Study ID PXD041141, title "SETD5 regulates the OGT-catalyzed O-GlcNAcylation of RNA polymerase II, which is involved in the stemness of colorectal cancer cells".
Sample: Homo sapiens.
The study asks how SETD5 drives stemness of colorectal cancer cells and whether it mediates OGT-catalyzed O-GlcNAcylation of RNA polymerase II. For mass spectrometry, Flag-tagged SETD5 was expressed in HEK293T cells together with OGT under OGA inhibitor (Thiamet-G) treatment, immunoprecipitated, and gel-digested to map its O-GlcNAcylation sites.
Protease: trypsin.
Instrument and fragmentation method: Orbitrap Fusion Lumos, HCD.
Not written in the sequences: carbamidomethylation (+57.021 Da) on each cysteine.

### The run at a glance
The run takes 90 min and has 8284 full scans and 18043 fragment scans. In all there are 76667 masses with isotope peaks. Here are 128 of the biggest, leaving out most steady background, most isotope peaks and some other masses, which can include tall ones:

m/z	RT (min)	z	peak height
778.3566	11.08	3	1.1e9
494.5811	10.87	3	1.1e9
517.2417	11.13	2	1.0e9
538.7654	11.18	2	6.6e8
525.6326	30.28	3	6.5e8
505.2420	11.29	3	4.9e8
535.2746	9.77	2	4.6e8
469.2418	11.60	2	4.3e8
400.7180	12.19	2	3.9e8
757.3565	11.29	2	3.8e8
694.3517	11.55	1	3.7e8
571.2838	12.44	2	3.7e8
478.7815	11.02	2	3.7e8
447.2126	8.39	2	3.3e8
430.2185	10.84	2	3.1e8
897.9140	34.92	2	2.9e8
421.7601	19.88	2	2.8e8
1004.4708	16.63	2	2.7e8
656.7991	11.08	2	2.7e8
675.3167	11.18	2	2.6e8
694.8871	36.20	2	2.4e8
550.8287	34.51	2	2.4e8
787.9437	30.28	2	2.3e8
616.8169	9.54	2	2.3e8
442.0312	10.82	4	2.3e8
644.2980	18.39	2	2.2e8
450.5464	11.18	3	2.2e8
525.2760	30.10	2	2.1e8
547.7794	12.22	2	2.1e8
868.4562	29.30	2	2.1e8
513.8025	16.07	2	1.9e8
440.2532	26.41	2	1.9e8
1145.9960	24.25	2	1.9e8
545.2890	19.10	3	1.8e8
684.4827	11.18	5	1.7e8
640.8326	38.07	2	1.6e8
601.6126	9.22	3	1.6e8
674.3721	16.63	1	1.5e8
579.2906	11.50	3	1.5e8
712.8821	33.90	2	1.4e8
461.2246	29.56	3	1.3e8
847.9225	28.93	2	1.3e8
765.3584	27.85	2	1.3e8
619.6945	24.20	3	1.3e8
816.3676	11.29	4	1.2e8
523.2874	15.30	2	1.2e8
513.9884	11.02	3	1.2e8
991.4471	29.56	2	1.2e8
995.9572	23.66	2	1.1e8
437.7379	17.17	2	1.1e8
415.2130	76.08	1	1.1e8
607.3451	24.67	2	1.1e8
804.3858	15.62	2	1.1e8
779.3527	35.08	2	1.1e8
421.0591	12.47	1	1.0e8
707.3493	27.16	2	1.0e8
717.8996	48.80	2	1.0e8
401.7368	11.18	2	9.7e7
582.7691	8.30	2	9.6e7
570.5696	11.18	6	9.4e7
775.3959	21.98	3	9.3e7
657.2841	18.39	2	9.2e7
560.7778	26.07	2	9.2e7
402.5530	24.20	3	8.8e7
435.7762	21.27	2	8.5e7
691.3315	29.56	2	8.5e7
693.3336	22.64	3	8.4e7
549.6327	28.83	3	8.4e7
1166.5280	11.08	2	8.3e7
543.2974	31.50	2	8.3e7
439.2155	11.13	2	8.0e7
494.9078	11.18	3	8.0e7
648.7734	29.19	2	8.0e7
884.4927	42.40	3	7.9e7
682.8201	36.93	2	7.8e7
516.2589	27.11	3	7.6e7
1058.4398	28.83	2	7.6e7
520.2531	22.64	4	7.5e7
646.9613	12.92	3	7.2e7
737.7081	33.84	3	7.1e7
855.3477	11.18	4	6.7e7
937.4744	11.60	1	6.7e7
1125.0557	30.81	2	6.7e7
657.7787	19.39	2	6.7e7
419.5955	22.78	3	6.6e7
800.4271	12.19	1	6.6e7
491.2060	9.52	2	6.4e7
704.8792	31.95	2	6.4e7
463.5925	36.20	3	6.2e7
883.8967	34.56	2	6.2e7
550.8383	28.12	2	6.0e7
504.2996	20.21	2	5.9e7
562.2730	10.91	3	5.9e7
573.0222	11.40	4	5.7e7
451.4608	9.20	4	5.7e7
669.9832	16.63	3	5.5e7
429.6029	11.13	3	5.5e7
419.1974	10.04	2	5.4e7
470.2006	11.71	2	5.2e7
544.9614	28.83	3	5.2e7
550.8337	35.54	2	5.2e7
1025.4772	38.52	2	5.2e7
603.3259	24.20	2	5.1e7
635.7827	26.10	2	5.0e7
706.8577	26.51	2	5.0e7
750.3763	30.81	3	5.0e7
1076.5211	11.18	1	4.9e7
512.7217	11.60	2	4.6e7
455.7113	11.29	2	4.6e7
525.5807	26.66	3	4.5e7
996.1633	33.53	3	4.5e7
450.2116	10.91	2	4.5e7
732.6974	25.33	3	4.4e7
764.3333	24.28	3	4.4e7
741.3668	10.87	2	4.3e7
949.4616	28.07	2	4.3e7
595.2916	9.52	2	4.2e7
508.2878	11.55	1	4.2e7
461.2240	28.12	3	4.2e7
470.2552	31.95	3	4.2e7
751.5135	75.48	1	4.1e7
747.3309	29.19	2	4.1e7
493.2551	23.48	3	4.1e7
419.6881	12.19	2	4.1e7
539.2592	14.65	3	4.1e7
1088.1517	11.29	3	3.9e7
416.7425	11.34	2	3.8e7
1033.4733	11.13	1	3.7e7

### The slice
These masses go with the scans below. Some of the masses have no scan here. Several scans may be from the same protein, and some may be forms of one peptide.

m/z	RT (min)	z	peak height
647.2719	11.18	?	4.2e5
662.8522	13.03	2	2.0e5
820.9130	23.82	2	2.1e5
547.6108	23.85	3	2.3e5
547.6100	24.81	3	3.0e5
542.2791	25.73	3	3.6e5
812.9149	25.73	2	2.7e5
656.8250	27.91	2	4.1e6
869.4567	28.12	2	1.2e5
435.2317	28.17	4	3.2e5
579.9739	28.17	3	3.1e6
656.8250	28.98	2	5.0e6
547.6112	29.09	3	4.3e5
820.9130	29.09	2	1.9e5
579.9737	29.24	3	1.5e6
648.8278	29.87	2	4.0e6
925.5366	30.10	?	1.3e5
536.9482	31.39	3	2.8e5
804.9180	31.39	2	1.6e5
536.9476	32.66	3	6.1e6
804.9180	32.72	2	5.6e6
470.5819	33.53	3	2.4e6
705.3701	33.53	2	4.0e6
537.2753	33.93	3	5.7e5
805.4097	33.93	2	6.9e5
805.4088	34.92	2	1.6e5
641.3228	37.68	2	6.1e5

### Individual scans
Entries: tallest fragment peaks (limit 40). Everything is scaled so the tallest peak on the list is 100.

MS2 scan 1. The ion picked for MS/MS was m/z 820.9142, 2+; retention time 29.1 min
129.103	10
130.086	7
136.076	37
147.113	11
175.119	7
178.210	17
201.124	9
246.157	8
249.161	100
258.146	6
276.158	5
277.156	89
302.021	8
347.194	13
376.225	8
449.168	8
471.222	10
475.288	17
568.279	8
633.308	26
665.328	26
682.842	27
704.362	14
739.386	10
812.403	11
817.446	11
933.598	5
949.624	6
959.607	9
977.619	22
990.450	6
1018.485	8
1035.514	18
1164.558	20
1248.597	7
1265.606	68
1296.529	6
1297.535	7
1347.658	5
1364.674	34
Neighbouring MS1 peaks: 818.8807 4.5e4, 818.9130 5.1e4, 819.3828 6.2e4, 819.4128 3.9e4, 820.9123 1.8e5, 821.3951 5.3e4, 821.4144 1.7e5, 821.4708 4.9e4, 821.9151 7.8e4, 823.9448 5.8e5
Peak annotations: 129.103 is y1-H2O+ | 130.086 is y1-NH3+ | 136.076 is imm. Y | 147.113 is y1+ | 201.124 is internal VT | 249.161 is a2+ | 258.146 is y2-H2O+ | 276.158 is y2+ | 277.156 is b2+ | 347.194 is y3+ | 376.225 is b3+ | 449.168 is internal TEW(diox) | 475.288 is y4+ | 633.308 is y10++ | 682.842 is y11++ | 704.362 is y6+ | 739.386 is y12++ | 812.403 is precursor-NH3++ | 817.446 is y7+ | 1018.485 is y8-NH3+ | 1035.514 is y8+ | 1164.558 is y9+ | 1265.606 is y10+ | 1347.658 is b11-H2O+ | 1364.674 is y11+
Candidate sequences: {"YLVTEW(diox)LNDKAEK": "highly likely"}
From: Histone-lysine N-methyltransferase SETD5 (SETD5, Q9C0A6)

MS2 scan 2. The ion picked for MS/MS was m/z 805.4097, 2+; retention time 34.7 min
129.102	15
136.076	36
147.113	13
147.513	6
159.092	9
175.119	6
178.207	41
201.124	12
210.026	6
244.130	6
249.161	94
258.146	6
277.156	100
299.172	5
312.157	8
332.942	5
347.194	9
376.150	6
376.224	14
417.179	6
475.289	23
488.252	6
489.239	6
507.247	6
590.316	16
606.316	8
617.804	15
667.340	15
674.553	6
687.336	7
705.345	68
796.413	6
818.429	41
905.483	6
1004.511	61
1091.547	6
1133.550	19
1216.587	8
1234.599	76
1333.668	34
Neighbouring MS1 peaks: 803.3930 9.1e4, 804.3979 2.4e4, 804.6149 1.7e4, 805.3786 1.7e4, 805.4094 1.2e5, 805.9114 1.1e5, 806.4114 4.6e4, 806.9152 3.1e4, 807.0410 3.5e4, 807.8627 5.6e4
Relative to scan 1, this peptide measures about 31.01 Da lighter. Shared peaks include scan 1's b2+, b3+, y1+, y3+ and y4+. Shifted by that mass, divided by the ion's charge: scan 1's y8+ to 1004.511, y9+ to 1133.550, y10+ to 1234.599, y10++ to 617.804, y11+ to 1333.668.
Peak annotations: 129.102 is y1-H2O+ | 136.076 is imm. Y | 147.113 is y1+ | 159.092 is imm. W | 201.124 is internal VT | 244.130 is internal DK | 249.161 is a2+ | 258.146 is y2-H2O+ | 277.156 is b2+ | 347.194 is y3+ | 376.224 is b3+ | 417.179 is internal TEW | 475.289 is y4+ | 590.316 is y5+ | 606.316 is b5+ | 617.804 is y10++ | 667.340 is y11++ | 687.336 is y6-H2O+ | 705.345 is y6+ | 796.413 is precursor-H2O++ | 818.429 is y7+ | 905.483 is b7+ | 1004.511 is y8+ | 1133.550 is y9+ | 1216.587 is y10-H2O+ | 1234.599 is y10+ | 1333.668 is y11+
Candidate sequences: {"YLVTEWLN(deam)DKAEK": "almost certain"}
From: Histone-lysine N-methyltransferase SETD5 (SETD5, Q9C0A6)

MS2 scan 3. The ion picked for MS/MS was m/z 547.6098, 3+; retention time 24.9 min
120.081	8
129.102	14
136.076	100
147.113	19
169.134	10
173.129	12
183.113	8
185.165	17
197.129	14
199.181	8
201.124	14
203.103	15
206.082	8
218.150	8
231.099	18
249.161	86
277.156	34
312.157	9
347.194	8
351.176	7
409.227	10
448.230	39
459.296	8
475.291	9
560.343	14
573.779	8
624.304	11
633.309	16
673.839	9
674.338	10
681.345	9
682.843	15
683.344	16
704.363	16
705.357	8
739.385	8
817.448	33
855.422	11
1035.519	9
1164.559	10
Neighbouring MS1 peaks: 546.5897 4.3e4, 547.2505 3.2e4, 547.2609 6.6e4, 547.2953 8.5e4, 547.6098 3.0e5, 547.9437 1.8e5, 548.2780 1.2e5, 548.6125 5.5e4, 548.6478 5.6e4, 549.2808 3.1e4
The same neutral mass as scan 1, at another charge, but 4 min earlier. The peaks in common include scan 1's y4+, y6+, y7+, y8+, y9+, y10++, y11++ and y12++.
Peak annotations: 129.102 is y1-H2O+ | 136.076 is imm. Y | 147.113 is y1+ | 173.129 is internal VT-CO | 183.113 is internal VT-H2O | 201.124 is internal VT | 203.103 is internal TE-CO | 231.099 is internal TE | 249.161 is a2+ | 277.156 is b2+ | 347.194 is y3+ | 409.227 is y7++ | 475.291 is y4+ | 573.779 is y9-H2O++ | 624.304 is y10-H2O++ | 633.309 is y10++ | 673.839 is y11-H2O++ | 674.338 is b11-H2O++ | 682.843 is y11++ | 683.344 is b11++ | 704.363 is y6+ | 739.385 is y12++ | 817.448 is y7+ | 1035.519 is y8+ | 1164.559 is y9+
Candidate sequences: {"YLVTEW(diox)LNDKAEK": "highly likely"}
From: Histone-lysine N-methyltransferase SETD5 (SETD5, Q9C0A6)

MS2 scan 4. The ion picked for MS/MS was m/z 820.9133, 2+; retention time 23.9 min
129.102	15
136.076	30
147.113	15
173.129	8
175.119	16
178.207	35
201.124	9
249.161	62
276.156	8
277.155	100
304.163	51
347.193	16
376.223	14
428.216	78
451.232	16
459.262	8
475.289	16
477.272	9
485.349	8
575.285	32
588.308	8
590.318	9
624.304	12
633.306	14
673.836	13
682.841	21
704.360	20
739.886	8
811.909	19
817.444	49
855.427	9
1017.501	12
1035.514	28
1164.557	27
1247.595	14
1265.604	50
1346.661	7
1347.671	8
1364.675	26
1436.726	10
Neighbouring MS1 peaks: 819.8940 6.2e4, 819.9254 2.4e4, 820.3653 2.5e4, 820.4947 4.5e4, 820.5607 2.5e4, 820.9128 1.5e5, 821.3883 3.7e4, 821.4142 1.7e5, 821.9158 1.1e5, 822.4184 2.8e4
The same precursor as scan 1, but 5 min earlier. Recurring here: scan 1's y6+, y7+, y8+, y9+, y10+, y10++, y11+ and y11++.
Peak annotations: 129.102 is y1-H2O+ | 136.076 is imm. Y | 147.113 is y1+ | 173.129 is internal VT-CO | 201.124 is internal VT | 249.161 is a2+ | 276.156 is y2+ | 277.155 is b2+ | 347.193 is y3+ | 376.223 is b3+ | 459.262 is b4-H2O+ | 475.289 is y4+ | 477.272 is b4+ | 588.308 is b5-H2O+ | 590.318 is y5+ | 624.304 is y10-H2O++ | 633.306 is y10++ | 673.836 is y11-H2O++ | 682.841 is y11++ | 704.360 is y6+ | 811.909 is precursor-H2O++ | 817.444 is y7+ | 1017.501 is y8-H2O+ | 1035.514 is y8+ | 1164.557 is y9+ | 1247.595 is y10-H2O+ | 1265.604 is y10+ | 1346.661 is y11-H2O+ | 1347.671 is b11-H2O+ | 1364.675 is y11+
Candidate sequences: {"YLVTEW(diox)LNDKAEK": "highly likely"}
From: Histone-lysine N-methyltransferase SETD5 (SETD5, Q9C0A6)

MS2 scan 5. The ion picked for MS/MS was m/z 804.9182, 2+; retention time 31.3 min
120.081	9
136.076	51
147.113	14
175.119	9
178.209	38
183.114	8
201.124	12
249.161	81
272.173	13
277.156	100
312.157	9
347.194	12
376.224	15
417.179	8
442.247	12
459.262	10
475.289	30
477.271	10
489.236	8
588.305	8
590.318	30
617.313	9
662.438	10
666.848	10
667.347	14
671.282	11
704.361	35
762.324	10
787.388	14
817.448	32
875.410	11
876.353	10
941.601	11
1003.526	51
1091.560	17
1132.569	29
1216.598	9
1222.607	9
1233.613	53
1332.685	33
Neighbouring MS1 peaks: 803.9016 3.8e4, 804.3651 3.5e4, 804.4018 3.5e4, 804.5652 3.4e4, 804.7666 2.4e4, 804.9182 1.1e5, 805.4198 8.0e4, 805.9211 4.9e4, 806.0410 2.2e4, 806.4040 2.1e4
Relative to scan 2, the neutral mass is about 0.98 Da lighter. The peaks in common include that scan's b2+, b3+, y1+, y3+, y4+ and y5+. Moved by the same mass: scan 2's y6+ to 704.361, y7+ to 817.448, y8+ to 1003.526, y9+ to 1132.569, y10+ to 1233.613.
Peak annotations: 136.076 is imm. Y | 147.113 is y1+ | 183.114 is internal VT-H2O | 201.124 is internal VT | 249.161 is a2+ | 277.156 is b2+ | 347.194 is y3+ | 376.224 is b3+ | 417.179 is internal TEW | 459.262 is b4-H2O+ | 475.289 is y4+ | 477.271 is b4+ | 588.305 is b5-H2O+ | 590.318 is y5+ | 617.313 is y10++ | 666.848 is y11++ | 667.347 is b11++ | 704.361 is y6+ | 817.448 is y7+ | 1003.526 is y8+ | 1132.569 is y9+ | 1216.598 is y10-NH3+ | 1233.613 is y10+ | 1332.685 is y11+
Candidate sequences: {"YLVTEWLNDKAEK": "almost certain"}
From: Histone-lysine N-methyltransferase SETD5 (SETD5, Q9C0A6)

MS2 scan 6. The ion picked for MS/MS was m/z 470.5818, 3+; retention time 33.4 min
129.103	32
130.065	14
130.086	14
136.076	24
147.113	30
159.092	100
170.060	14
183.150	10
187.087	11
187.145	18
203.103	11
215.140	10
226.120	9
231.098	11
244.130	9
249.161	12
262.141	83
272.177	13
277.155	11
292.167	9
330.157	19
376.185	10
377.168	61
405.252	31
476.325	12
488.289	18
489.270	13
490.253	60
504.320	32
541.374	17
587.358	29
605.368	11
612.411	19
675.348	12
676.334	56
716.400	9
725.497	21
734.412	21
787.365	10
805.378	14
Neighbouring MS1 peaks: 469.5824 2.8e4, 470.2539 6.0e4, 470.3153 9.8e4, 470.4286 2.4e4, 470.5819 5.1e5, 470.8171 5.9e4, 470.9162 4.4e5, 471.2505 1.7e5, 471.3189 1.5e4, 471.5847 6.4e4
Peak annotations: 129.103 is y1-H2O+ | 130.086 is y1-NH3+ | 136.076 is imm. Y | 147.113 is y1+ | 159.092 is imm. W | 203.103 is internal TE-CO | 231.098 is internal TE | 244.130 is y2-H2O+ | 249.161 is internal YL-CO | 262.141 is y2+ | 277.155 is internal YL | 292.167 is b2+ | 330.157 is y5-NH3++ | 377.168 is y3+ | 405.252 is b3+ | 476.325 is a4+ | 490.253 is y4+ | 504.320 is b4+ | 587.358 is b5-H2O+ | 605.368 is b5+ | 676.334 is y5+ | 716.400 is b6-H2O+ | 734.412 is b6+ | 787.365 is y6-H2O+ | 805.378 is y6+
Candidate sequences: {"KYLVTEWLN(deam)DK": "almost certain"}
From: Histone-lysine N-methyltransferase SETD5 (SETD5, Q9C0A6)

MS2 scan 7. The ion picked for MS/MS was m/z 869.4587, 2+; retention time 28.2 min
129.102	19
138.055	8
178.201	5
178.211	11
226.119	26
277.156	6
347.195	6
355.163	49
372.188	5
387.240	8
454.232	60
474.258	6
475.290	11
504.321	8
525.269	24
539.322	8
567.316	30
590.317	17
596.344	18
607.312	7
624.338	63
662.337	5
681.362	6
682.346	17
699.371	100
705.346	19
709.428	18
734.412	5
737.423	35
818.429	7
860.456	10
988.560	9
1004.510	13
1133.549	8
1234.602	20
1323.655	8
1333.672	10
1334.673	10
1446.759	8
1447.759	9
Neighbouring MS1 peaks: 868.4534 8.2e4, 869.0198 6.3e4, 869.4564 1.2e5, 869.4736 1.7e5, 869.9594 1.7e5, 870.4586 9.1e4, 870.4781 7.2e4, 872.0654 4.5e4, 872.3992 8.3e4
Compared with scan 2, the neutral mass is about 128.10 Da heavier. Recurring here: that scan's y4+, y5+, y6+, y7+, y8+, y9+, y10+ and y11+. Shifted by that mass: that scan's b3+ to 504.321 (b4+ here), b5+ to 734.412 (b6+ here).
Peak annotations: 129.102 is y1-H2O+ | 347.195 is y3+ | 387.240 is b3-H2O+ | 475.290 is y4+ | 504.321 is b4+ | 590.317 is y5+ | 705.346 is y6+ | 734.412 is b6+ | 818.429 is y7+ | 860.456 is precursor-H2O++ | 1004.510 is y8+ | 1133.549 is y9+ | 1234.602 is y10+ | 1333.672 is y11+ | 1334.673 is y11+ M+1 | 1446.759 is y12+ | 1447.759 is y12+ M+1
Candidate sequences: {"KYLVTEWLN(deam)DKAEK": "almost certain"}
From: Histone-lysine N-methyltransferase SETD5 (SETD5, Q9C0A6)

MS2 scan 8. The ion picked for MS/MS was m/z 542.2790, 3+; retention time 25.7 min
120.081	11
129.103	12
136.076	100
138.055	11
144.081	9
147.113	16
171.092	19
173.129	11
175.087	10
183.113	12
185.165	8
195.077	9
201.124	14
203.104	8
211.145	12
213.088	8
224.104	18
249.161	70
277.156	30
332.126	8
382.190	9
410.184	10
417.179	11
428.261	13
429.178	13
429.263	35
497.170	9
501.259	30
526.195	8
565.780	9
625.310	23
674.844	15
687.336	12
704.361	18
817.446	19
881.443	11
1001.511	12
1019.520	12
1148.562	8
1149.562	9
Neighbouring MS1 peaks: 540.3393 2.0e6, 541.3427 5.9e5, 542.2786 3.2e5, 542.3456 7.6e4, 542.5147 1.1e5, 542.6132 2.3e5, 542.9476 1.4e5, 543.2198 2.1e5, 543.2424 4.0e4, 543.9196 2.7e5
Relative to scan 5, this peptide measures about 15.99 Da heavier. Recurring here: scan 5's b2+, y1+, y6+ and y7+. Moved by the same mass, divided by the ion's charge: scan 5's y8+ to 1019.520, y9+ to 1148.562, y10++ to 625.310, y11++ to 674.844.
Peak annotations: 129.103 is y1-H2O+ | 136.076 is imm. Y | 147.113 is y1+ | 173.129 is internal VT-CO | 183.113 is internal VT-H2O | 201.124 is internal VT | 249.161 is a2+ | 277.156 is b2+ | 332.126 is internal EW(ox) | 501.259 is y8-H2O++ | 565.780 is y9-H2O++ | 625.310 is y10++ | 674.844 is y11++ | 687.336 is y6-NH3+ | 704.361 is y6+ | 817.446 is y7+ | 1001.511 is y8-H2O+ | 1019.520 is y8+ | 1148.562 is y9+ | 1149.562 is y9+ M+1
Candidate sequences: {"YLVTEW(ox)LNDKAEK": "highly likely"}
From: Histone-lysine N-methyltransferase SETD5 (SETD5, Q9C0A6)

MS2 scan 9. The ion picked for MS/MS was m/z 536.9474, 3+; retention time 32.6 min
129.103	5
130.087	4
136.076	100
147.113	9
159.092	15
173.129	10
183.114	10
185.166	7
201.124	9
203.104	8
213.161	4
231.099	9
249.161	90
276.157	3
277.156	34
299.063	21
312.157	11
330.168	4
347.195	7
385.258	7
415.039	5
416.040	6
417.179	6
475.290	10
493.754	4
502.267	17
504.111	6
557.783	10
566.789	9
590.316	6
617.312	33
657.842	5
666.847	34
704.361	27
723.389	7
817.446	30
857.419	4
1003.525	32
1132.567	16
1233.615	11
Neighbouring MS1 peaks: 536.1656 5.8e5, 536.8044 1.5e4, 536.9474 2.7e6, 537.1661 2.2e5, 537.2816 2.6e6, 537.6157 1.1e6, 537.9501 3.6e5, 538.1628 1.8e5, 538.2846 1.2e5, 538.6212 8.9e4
Same neutral mass as scan 5, in a different charge state. Shared peaks include scan 5's y5+, y6+, y7+, y8+, y9+, y10+, y10++ and y11++.
Peak annotations: 129.103 is y1-H2O+ | 130.087 is y1-NH3+ | 136.076 is imm. Y | 147.113 is y1+ | 159.092 is imm. W | 173.129 is internal VT-CO | 183.114 is internal VT-H2O | 185.166 is internal LV-CO | 201.124 is internal VT | 203.104 is internal TE-CO | 213.161 is internal LV | 231.099 is internal TE | 249.161 is a2+ | 276.157 is y2+ | 277.156 is b2+ | 330.168 is y3-NH3+ | 347.195 is y3+ | 417.179 is internal TEW | 475.290 is y4+ | 493.754 is y8-NH3++ | 502.267 is y8++ | 557.783 is y9-H2O++ | 566.789 is y9++ | 590.316 is y5+ | 617.312 is y10++ | 657.842 is y11-H2O++ | 666.847 is y11++ | 704.361 is y6+ | 723.389 is y12++ | 817.446 is y7+ | 1003.525 is y8+ | 1132.567 is y9+ | 1233.615 is y10+
Candidate sequences: {"YLVTEWLNDKAEK": "almost certain"}
From: Histone-lysine N-methyltransferase SETD5 (SETD5, Q9C0A6)

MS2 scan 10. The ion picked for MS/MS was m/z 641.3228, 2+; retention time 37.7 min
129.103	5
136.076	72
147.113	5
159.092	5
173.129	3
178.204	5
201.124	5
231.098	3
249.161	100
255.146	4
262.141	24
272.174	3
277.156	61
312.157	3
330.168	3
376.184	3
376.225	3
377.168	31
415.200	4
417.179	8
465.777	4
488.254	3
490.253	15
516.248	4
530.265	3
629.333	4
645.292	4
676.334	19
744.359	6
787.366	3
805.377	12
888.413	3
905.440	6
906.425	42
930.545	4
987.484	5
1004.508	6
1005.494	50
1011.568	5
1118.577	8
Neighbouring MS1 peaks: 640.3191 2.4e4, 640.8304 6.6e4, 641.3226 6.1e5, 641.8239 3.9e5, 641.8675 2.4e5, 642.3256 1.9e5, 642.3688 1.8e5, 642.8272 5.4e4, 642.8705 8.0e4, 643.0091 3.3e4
Relative to scan 6, the neutral mass is about 128.09 Da lighter. Shared peaks include scan 6's y1+, y2+, y3+, y4+, y5+ and y6+. Shifted by that mass: scan 6's b3+ to 277.156 (b2+ here), b4+ to 376.225 (b3+ here).
Peak annotations: 129.103 is y1-H2O+ | 136.076 is imm. Y | 147.113 is y1+ | 159.092 is imm. W | 173.129 is internal VT-CO | 201.124 is internal VT | 231.098 is internal TE | 249.161 is a2+ | 262.141 is y2+ | 277.156 is b2+ | 312.157 is internal VTE-H2O | 330.168 is internal VTE | 376.225 is b3+ | 377.168 is y3+ | 415.200 is internal WLN(deam) | 417.179 is internal TEW | 490.253 is y4+ | 516.248 is internal VTEW | 530.265 is internal TEWL | 676.334 is y5+ | 787.366 is y6-H2O+ | 805.377 is y6+ | 888.413 is y7-H2O+ | 906.425 is y7+ | 987.484 is y8-H2O+ | 1005.494 is y8+ | 1118.577 is y9+
Candidate sequences: {"YLVTEWLN(deam)DK": "almost certain"}
From: Histone-lysine N-methyltransferase SETD5 (SETD5, Q9C0A6)

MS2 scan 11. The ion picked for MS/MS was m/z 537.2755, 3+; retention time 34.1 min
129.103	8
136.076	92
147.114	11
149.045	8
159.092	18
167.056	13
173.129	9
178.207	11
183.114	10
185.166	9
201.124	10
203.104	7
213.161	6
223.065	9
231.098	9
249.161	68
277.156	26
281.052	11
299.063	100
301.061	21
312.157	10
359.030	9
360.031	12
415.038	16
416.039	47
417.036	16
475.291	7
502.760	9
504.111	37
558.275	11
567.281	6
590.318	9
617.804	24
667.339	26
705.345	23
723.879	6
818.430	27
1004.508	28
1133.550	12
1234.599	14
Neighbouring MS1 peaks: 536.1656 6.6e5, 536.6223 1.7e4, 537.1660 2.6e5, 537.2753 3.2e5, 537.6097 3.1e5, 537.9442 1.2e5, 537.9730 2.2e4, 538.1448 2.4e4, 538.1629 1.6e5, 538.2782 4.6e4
The same neutral mass as scan 2, in a different charge state. The peaks in common include scan 2's y5+, y6+, y7+, y8+, y9+, y10+, y10++ and y11++.
Peak annotations: 129.103 is y1-H2O+ | 136.076 is imm. Y | 147.114 is y1+ | 159.092 is imm. W | 173.129 is internal VT-CO | 183.114 is internal VT-H2O | 185.166 is internal LV-CO | 201.124 is internal VT | 203.104 is internal TE-CO | 213.161 is internal LV | 231.098 is internal TE | 249.161 is a2+ | 277.156 is b2+ | 475.291 is y4+ | 502.760 is y8++ | 558.275 is y9-H2O++ | 567.281 is y9++ | 590.318 is y5+ | 617.804 is y10++ | 667.339 is y11++ | 705.345 is y6+ | 723.879 is y12++ | 818.430 is y7+ | 1004.508 is y8+ | 1133.550 is y9+ | 1234.599 is y10+
Candidate sequences: {"YLVTEWLN(deam)DKAEK": "almost certain"}
From: Histone-lysine N-methyltransferase SETD5 (SETD5, Q9C0A6)

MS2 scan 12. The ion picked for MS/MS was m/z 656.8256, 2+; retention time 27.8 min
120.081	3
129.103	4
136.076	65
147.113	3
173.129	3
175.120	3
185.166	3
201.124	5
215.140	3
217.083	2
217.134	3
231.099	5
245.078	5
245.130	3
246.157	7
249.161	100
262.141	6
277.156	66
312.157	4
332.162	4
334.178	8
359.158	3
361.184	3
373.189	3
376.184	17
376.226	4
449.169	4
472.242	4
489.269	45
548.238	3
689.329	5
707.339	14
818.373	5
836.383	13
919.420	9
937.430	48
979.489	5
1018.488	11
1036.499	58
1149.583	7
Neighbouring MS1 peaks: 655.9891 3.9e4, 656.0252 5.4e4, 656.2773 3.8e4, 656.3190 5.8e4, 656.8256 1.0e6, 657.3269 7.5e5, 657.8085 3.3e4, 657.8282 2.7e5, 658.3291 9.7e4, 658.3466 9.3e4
Against scan 3, this peptide measures about 328.17 Da lighter. The peaks in common include scan 3's b2+ and y1+. Moved by the same mass: that scan's y6+ to 376.184 (y3+ here), y7+ to 489.269 (y4+ here), y8+ to 707.339 (y5+ here), y9+ to 836.383 (y6+ here).
Peak annotations: 129.103 is y1-H2O+ | 136.076 is imm. Y | 147.113 is y1+ | 173.129 is internal VT-CO | 201.124 is internal VT | 231.099 is internal TE | 249.161 is a2+ | 262.141 is y2+ | 277.156 is b2+ | 332.162 is internal W(diox)L | 359.158 is y3-NH3+ | 376.184 is y3+ | 376.226 is b3+ | 449.169 is internal TEW(diox) | 472.242 is y4-NH3+ | 489.269 is y4+ | 548.238 is internal VTEW(diox) | 689.329 is y5-H2O+ | 707.339 is y5+ | 818.373 is y6-H2O+ | 836.383 is y6+ | 919.420 is y7-H2O+ | 937.430 is y7+ | 1018.488 is y8-H2O+ | 1036.499 is y8+ | 1149.583 is y9+
Candidate sequences: {"YLVTEW(diox)LNDK": "highly likely"}
From: Histone-lysine N-methyltransferase SETD5 (SETD5, Q9C0A6)

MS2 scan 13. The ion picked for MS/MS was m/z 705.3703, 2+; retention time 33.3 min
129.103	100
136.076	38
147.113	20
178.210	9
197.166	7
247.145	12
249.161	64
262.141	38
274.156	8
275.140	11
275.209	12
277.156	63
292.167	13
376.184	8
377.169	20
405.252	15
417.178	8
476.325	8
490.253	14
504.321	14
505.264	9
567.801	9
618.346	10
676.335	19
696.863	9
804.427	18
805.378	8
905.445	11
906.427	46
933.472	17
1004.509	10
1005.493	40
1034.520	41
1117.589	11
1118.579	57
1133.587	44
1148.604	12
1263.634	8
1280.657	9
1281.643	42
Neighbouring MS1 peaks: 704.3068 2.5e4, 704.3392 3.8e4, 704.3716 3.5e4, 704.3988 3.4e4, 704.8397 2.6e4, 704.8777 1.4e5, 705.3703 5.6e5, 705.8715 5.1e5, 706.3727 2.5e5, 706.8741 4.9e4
The same neutral mass as scan 6, in a different charge state and at about the same time. Shared peaks include scan 6's b3+, b4+, y1+, y2+, y3+, y4+, y5+ and y6+.
Peak annotations: 129.103 is y1-H2O+ | 136.076 is imm. Y | 147.113 is y1+ | 249.161 is internal YL-CO | 262.141 is y2+ | 274.156 is b2-H2O+ | 275.140 is b2-NH3+ | 277.156 is internal YL | 292.167 is b2+ | 377.169 is y3+ | 405.252 is b3+ | 417.178 is internal TEW | 476.325 is a4+ | 490.253 is y4+ | 504.321 is b4+ | 676.335 is y5+ | 696.863 is precursor-NH3++ | 805.378 is y6+ | 906.427 is y7+ | 1005.493 is y8+ | 1118.579 is y9+ | 1148.604 is b9+ | 1263.634 is b10+ | 1281.643 is y10+
Candidate sequences: {"KYLVTEWLN(deam)DK": "almost certain"}
From: Histone-lysine N-methyltransferase SETD5 (SETD5, Q9C0A6)

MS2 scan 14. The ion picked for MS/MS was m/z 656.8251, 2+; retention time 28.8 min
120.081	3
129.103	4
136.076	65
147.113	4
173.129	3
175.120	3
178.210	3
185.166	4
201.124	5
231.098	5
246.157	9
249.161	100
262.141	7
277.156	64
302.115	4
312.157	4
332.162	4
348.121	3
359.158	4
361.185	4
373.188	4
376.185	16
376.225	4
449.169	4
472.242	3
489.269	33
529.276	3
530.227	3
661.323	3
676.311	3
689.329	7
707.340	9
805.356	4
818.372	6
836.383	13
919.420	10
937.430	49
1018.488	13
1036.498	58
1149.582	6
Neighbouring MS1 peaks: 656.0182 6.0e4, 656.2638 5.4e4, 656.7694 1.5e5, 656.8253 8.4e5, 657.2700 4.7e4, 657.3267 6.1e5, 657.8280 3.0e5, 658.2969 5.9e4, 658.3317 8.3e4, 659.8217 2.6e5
Same precursor as scan 12. Shared peaks include that scan's y2+, y3+, y4+, y5+, y6+, y7+, y8+ and y9+.
Peak annotations: 129.103 is y1-H2O+ | 136.076 is imm. Y | 147.113 is y1+ | 173.129 is internal VT-CO | 201.124 is internal VT | 231.098 is internal TE | 249.161 is a2+ | 262.141 is y2+ | 277.156 is b2+ | 332.162 is internal W(diox)L | 348.121 is internal EW(diox) | 359.158 is y3-NH3+ | 376.185 is y3+ | 376.225 is b3+ | 449.169 is internal TEW(diox) | 472.242 is y4-NH3+ | 489.269 is y4+ | 689.329 is y5-H2O+ | 707.340 is y5+ | 818.372 is y6-H2O+ | 836.383 is y6+ | 919.420 is y7-H2O+ | 937.430 is y7+ | 1018.488 is y8-H2O+ | 1036.498 is y8+ | 1149.582 is y9+
Candidate sequences: {"YLVTEW(diox)LNDK": "highly likely"}
From: Histone-lysine N-methyltransferase SETD5 (SETD5, Q9C0A6)

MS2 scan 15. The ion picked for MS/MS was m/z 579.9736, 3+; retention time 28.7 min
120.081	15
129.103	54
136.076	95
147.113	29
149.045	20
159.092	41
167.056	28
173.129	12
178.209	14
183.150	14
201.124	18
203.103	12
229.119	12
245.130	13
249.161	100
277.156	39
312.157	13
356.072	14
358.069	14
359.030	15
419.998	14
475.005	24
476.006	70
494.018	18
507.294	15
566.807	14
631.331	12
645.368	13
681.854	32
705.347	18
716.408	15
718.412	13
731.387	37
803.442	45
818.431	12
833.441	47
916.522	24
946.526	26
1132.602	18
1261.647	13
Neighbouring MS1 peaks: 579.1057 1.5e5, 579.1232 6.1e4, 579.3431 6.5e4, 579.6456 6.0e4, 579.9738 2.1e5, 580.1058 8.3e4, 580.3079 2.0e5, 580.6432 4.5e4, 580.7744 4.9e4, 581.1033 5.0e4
Peak annotations: -
Candidate sequences: no reliable match

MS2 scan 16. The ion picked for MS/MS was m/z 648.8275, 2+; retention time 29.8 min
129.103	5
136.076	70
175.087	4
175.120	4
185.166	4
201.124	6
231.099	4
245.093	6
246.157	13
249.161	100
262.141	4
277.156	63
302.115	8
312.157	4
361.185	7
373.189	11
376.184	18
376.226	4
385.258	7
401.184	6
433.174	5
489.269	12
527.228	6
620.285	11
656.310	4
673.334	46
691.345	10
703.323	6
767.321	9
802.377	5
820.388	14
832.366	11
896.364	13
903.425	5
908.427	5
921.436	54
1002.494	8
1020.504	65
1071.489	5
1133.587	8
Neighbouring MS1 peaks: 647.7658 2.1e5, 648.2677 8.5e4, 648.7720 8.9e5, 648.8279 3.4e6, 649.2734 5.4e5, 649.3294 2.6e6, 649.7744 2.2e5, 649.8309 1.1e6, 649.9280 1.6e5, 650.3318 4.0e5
Relative to scan 8, the neutral mass is about 328.17 Da lighter. Recurring here: scan 8's b2+. Moved by the same mass: that scan's y6+ to 376.184 (y3+ here), y7+ to 489.269 (y4+ here), y8+ to 691.345 (y5+ here), y9+ to 820.388 (y6+ here).
Peak annotations: 129.103 is y1-H2O+ | 136.076 is imm. Y | 201.124 is internal VT | 231.099 is internal TE | 249.161 is a2+ | 262.141 is y2+ | 277.156 is b2+ | 376.184 is y3+ | 376.226 is b3+ | 433.174 is internal TEW(ox) | 489.269 is y4+ | 673.334 is y5-H2O+ | 691.345 is y5+ | 802.377 is y6-H2O+ | 820.388 is y6+ | 903.425 is y7-H2O+ | 921.436 is y7+ | 1002.494 is y8-H2O+ | 1020.504 is y8+ | 1133.587 is y9+
Candidate sequences: {"YLVTEW(ox)LNDK": "highly likely"}
From: Histone-lysine N-methyltransferase SETD5 (SETD5, Q9C0A6)

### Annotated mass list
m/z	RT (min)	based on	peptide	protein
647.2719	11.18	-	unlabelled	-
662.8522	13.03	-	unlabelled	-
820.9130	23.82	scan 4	YLVTEW(diox)LNDKAEK	SETD5
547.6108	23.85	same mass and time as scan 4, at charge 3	YLVTEW(diox)LNDKAEK	SETD5
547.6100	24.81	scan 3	YLVTEW(diox)LNDKAEK	SETD5
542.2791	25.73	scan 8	YLVTEW(ox)LNDKAEK	SETD5
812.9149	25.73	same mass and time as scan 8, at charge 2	YLVTEW(ox)LNDKAEK	SETD5
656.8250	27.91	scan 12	YLVTEW(diox)LNDK	SETD5
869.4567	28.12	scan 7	KYLVTEWLN(deam)DKAEK	SETD5
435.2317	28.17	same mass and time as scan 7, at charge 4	KYLVTEWLN(deam)DKAEK	SETD5
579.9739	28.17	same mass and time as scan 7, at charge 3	KYLVTEWLN(deam)DKAEK	SETD5
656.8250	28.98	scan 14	YLVTEW(diox)LNDK	SETD5
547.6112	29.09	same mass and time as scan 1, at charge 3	YLVTEW(diox)LNDKAEK	SETD5
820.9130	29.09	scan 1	YLVTEW(diox)LNDKAEK	SETD5
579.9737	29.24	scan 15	unlabelled	-
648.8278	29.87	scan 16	YLVTEW(ox)LNDK	SETD5
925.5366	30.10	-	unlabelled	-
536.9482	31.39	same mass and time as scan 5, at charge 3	YLVTEWLNDKAEK	SETD5
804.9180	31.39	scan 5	YLVTEWLNDKAEK	SETD5
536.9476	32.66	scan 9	YLVTEWLNDKAEK	SETD5
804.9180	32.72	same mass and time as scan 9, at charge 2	YLVTEWLNDKAEK	SETD5
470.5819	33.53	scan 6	KYLVTEWLN(deam)DK	SETD5
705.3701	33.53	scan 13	KYLVTEWLN(deam)DK	SETD5
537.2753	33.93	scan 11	YLVTEWLN(deam)DKAEK	SETD5
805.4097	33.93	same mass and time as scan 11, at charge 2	YLVTEWLN(deam)DKAEK	SETD5
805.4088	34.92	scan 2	YLVTEWLN(deam)DKAEK	SETD5
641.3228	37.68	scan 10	YLVTEWLN(deam)DK	SETD5

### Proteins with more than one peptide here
- Scans 1, 2, 3, 4, 5, 6, 7, 8, 9, 10, 11, 12, 13, 14 and 16: 4 peptides of Histone-lysine N-methyltransferase SETD5 (SETD5, Q9C0A6). These scans cover residues 701-714 of its 1442 residues.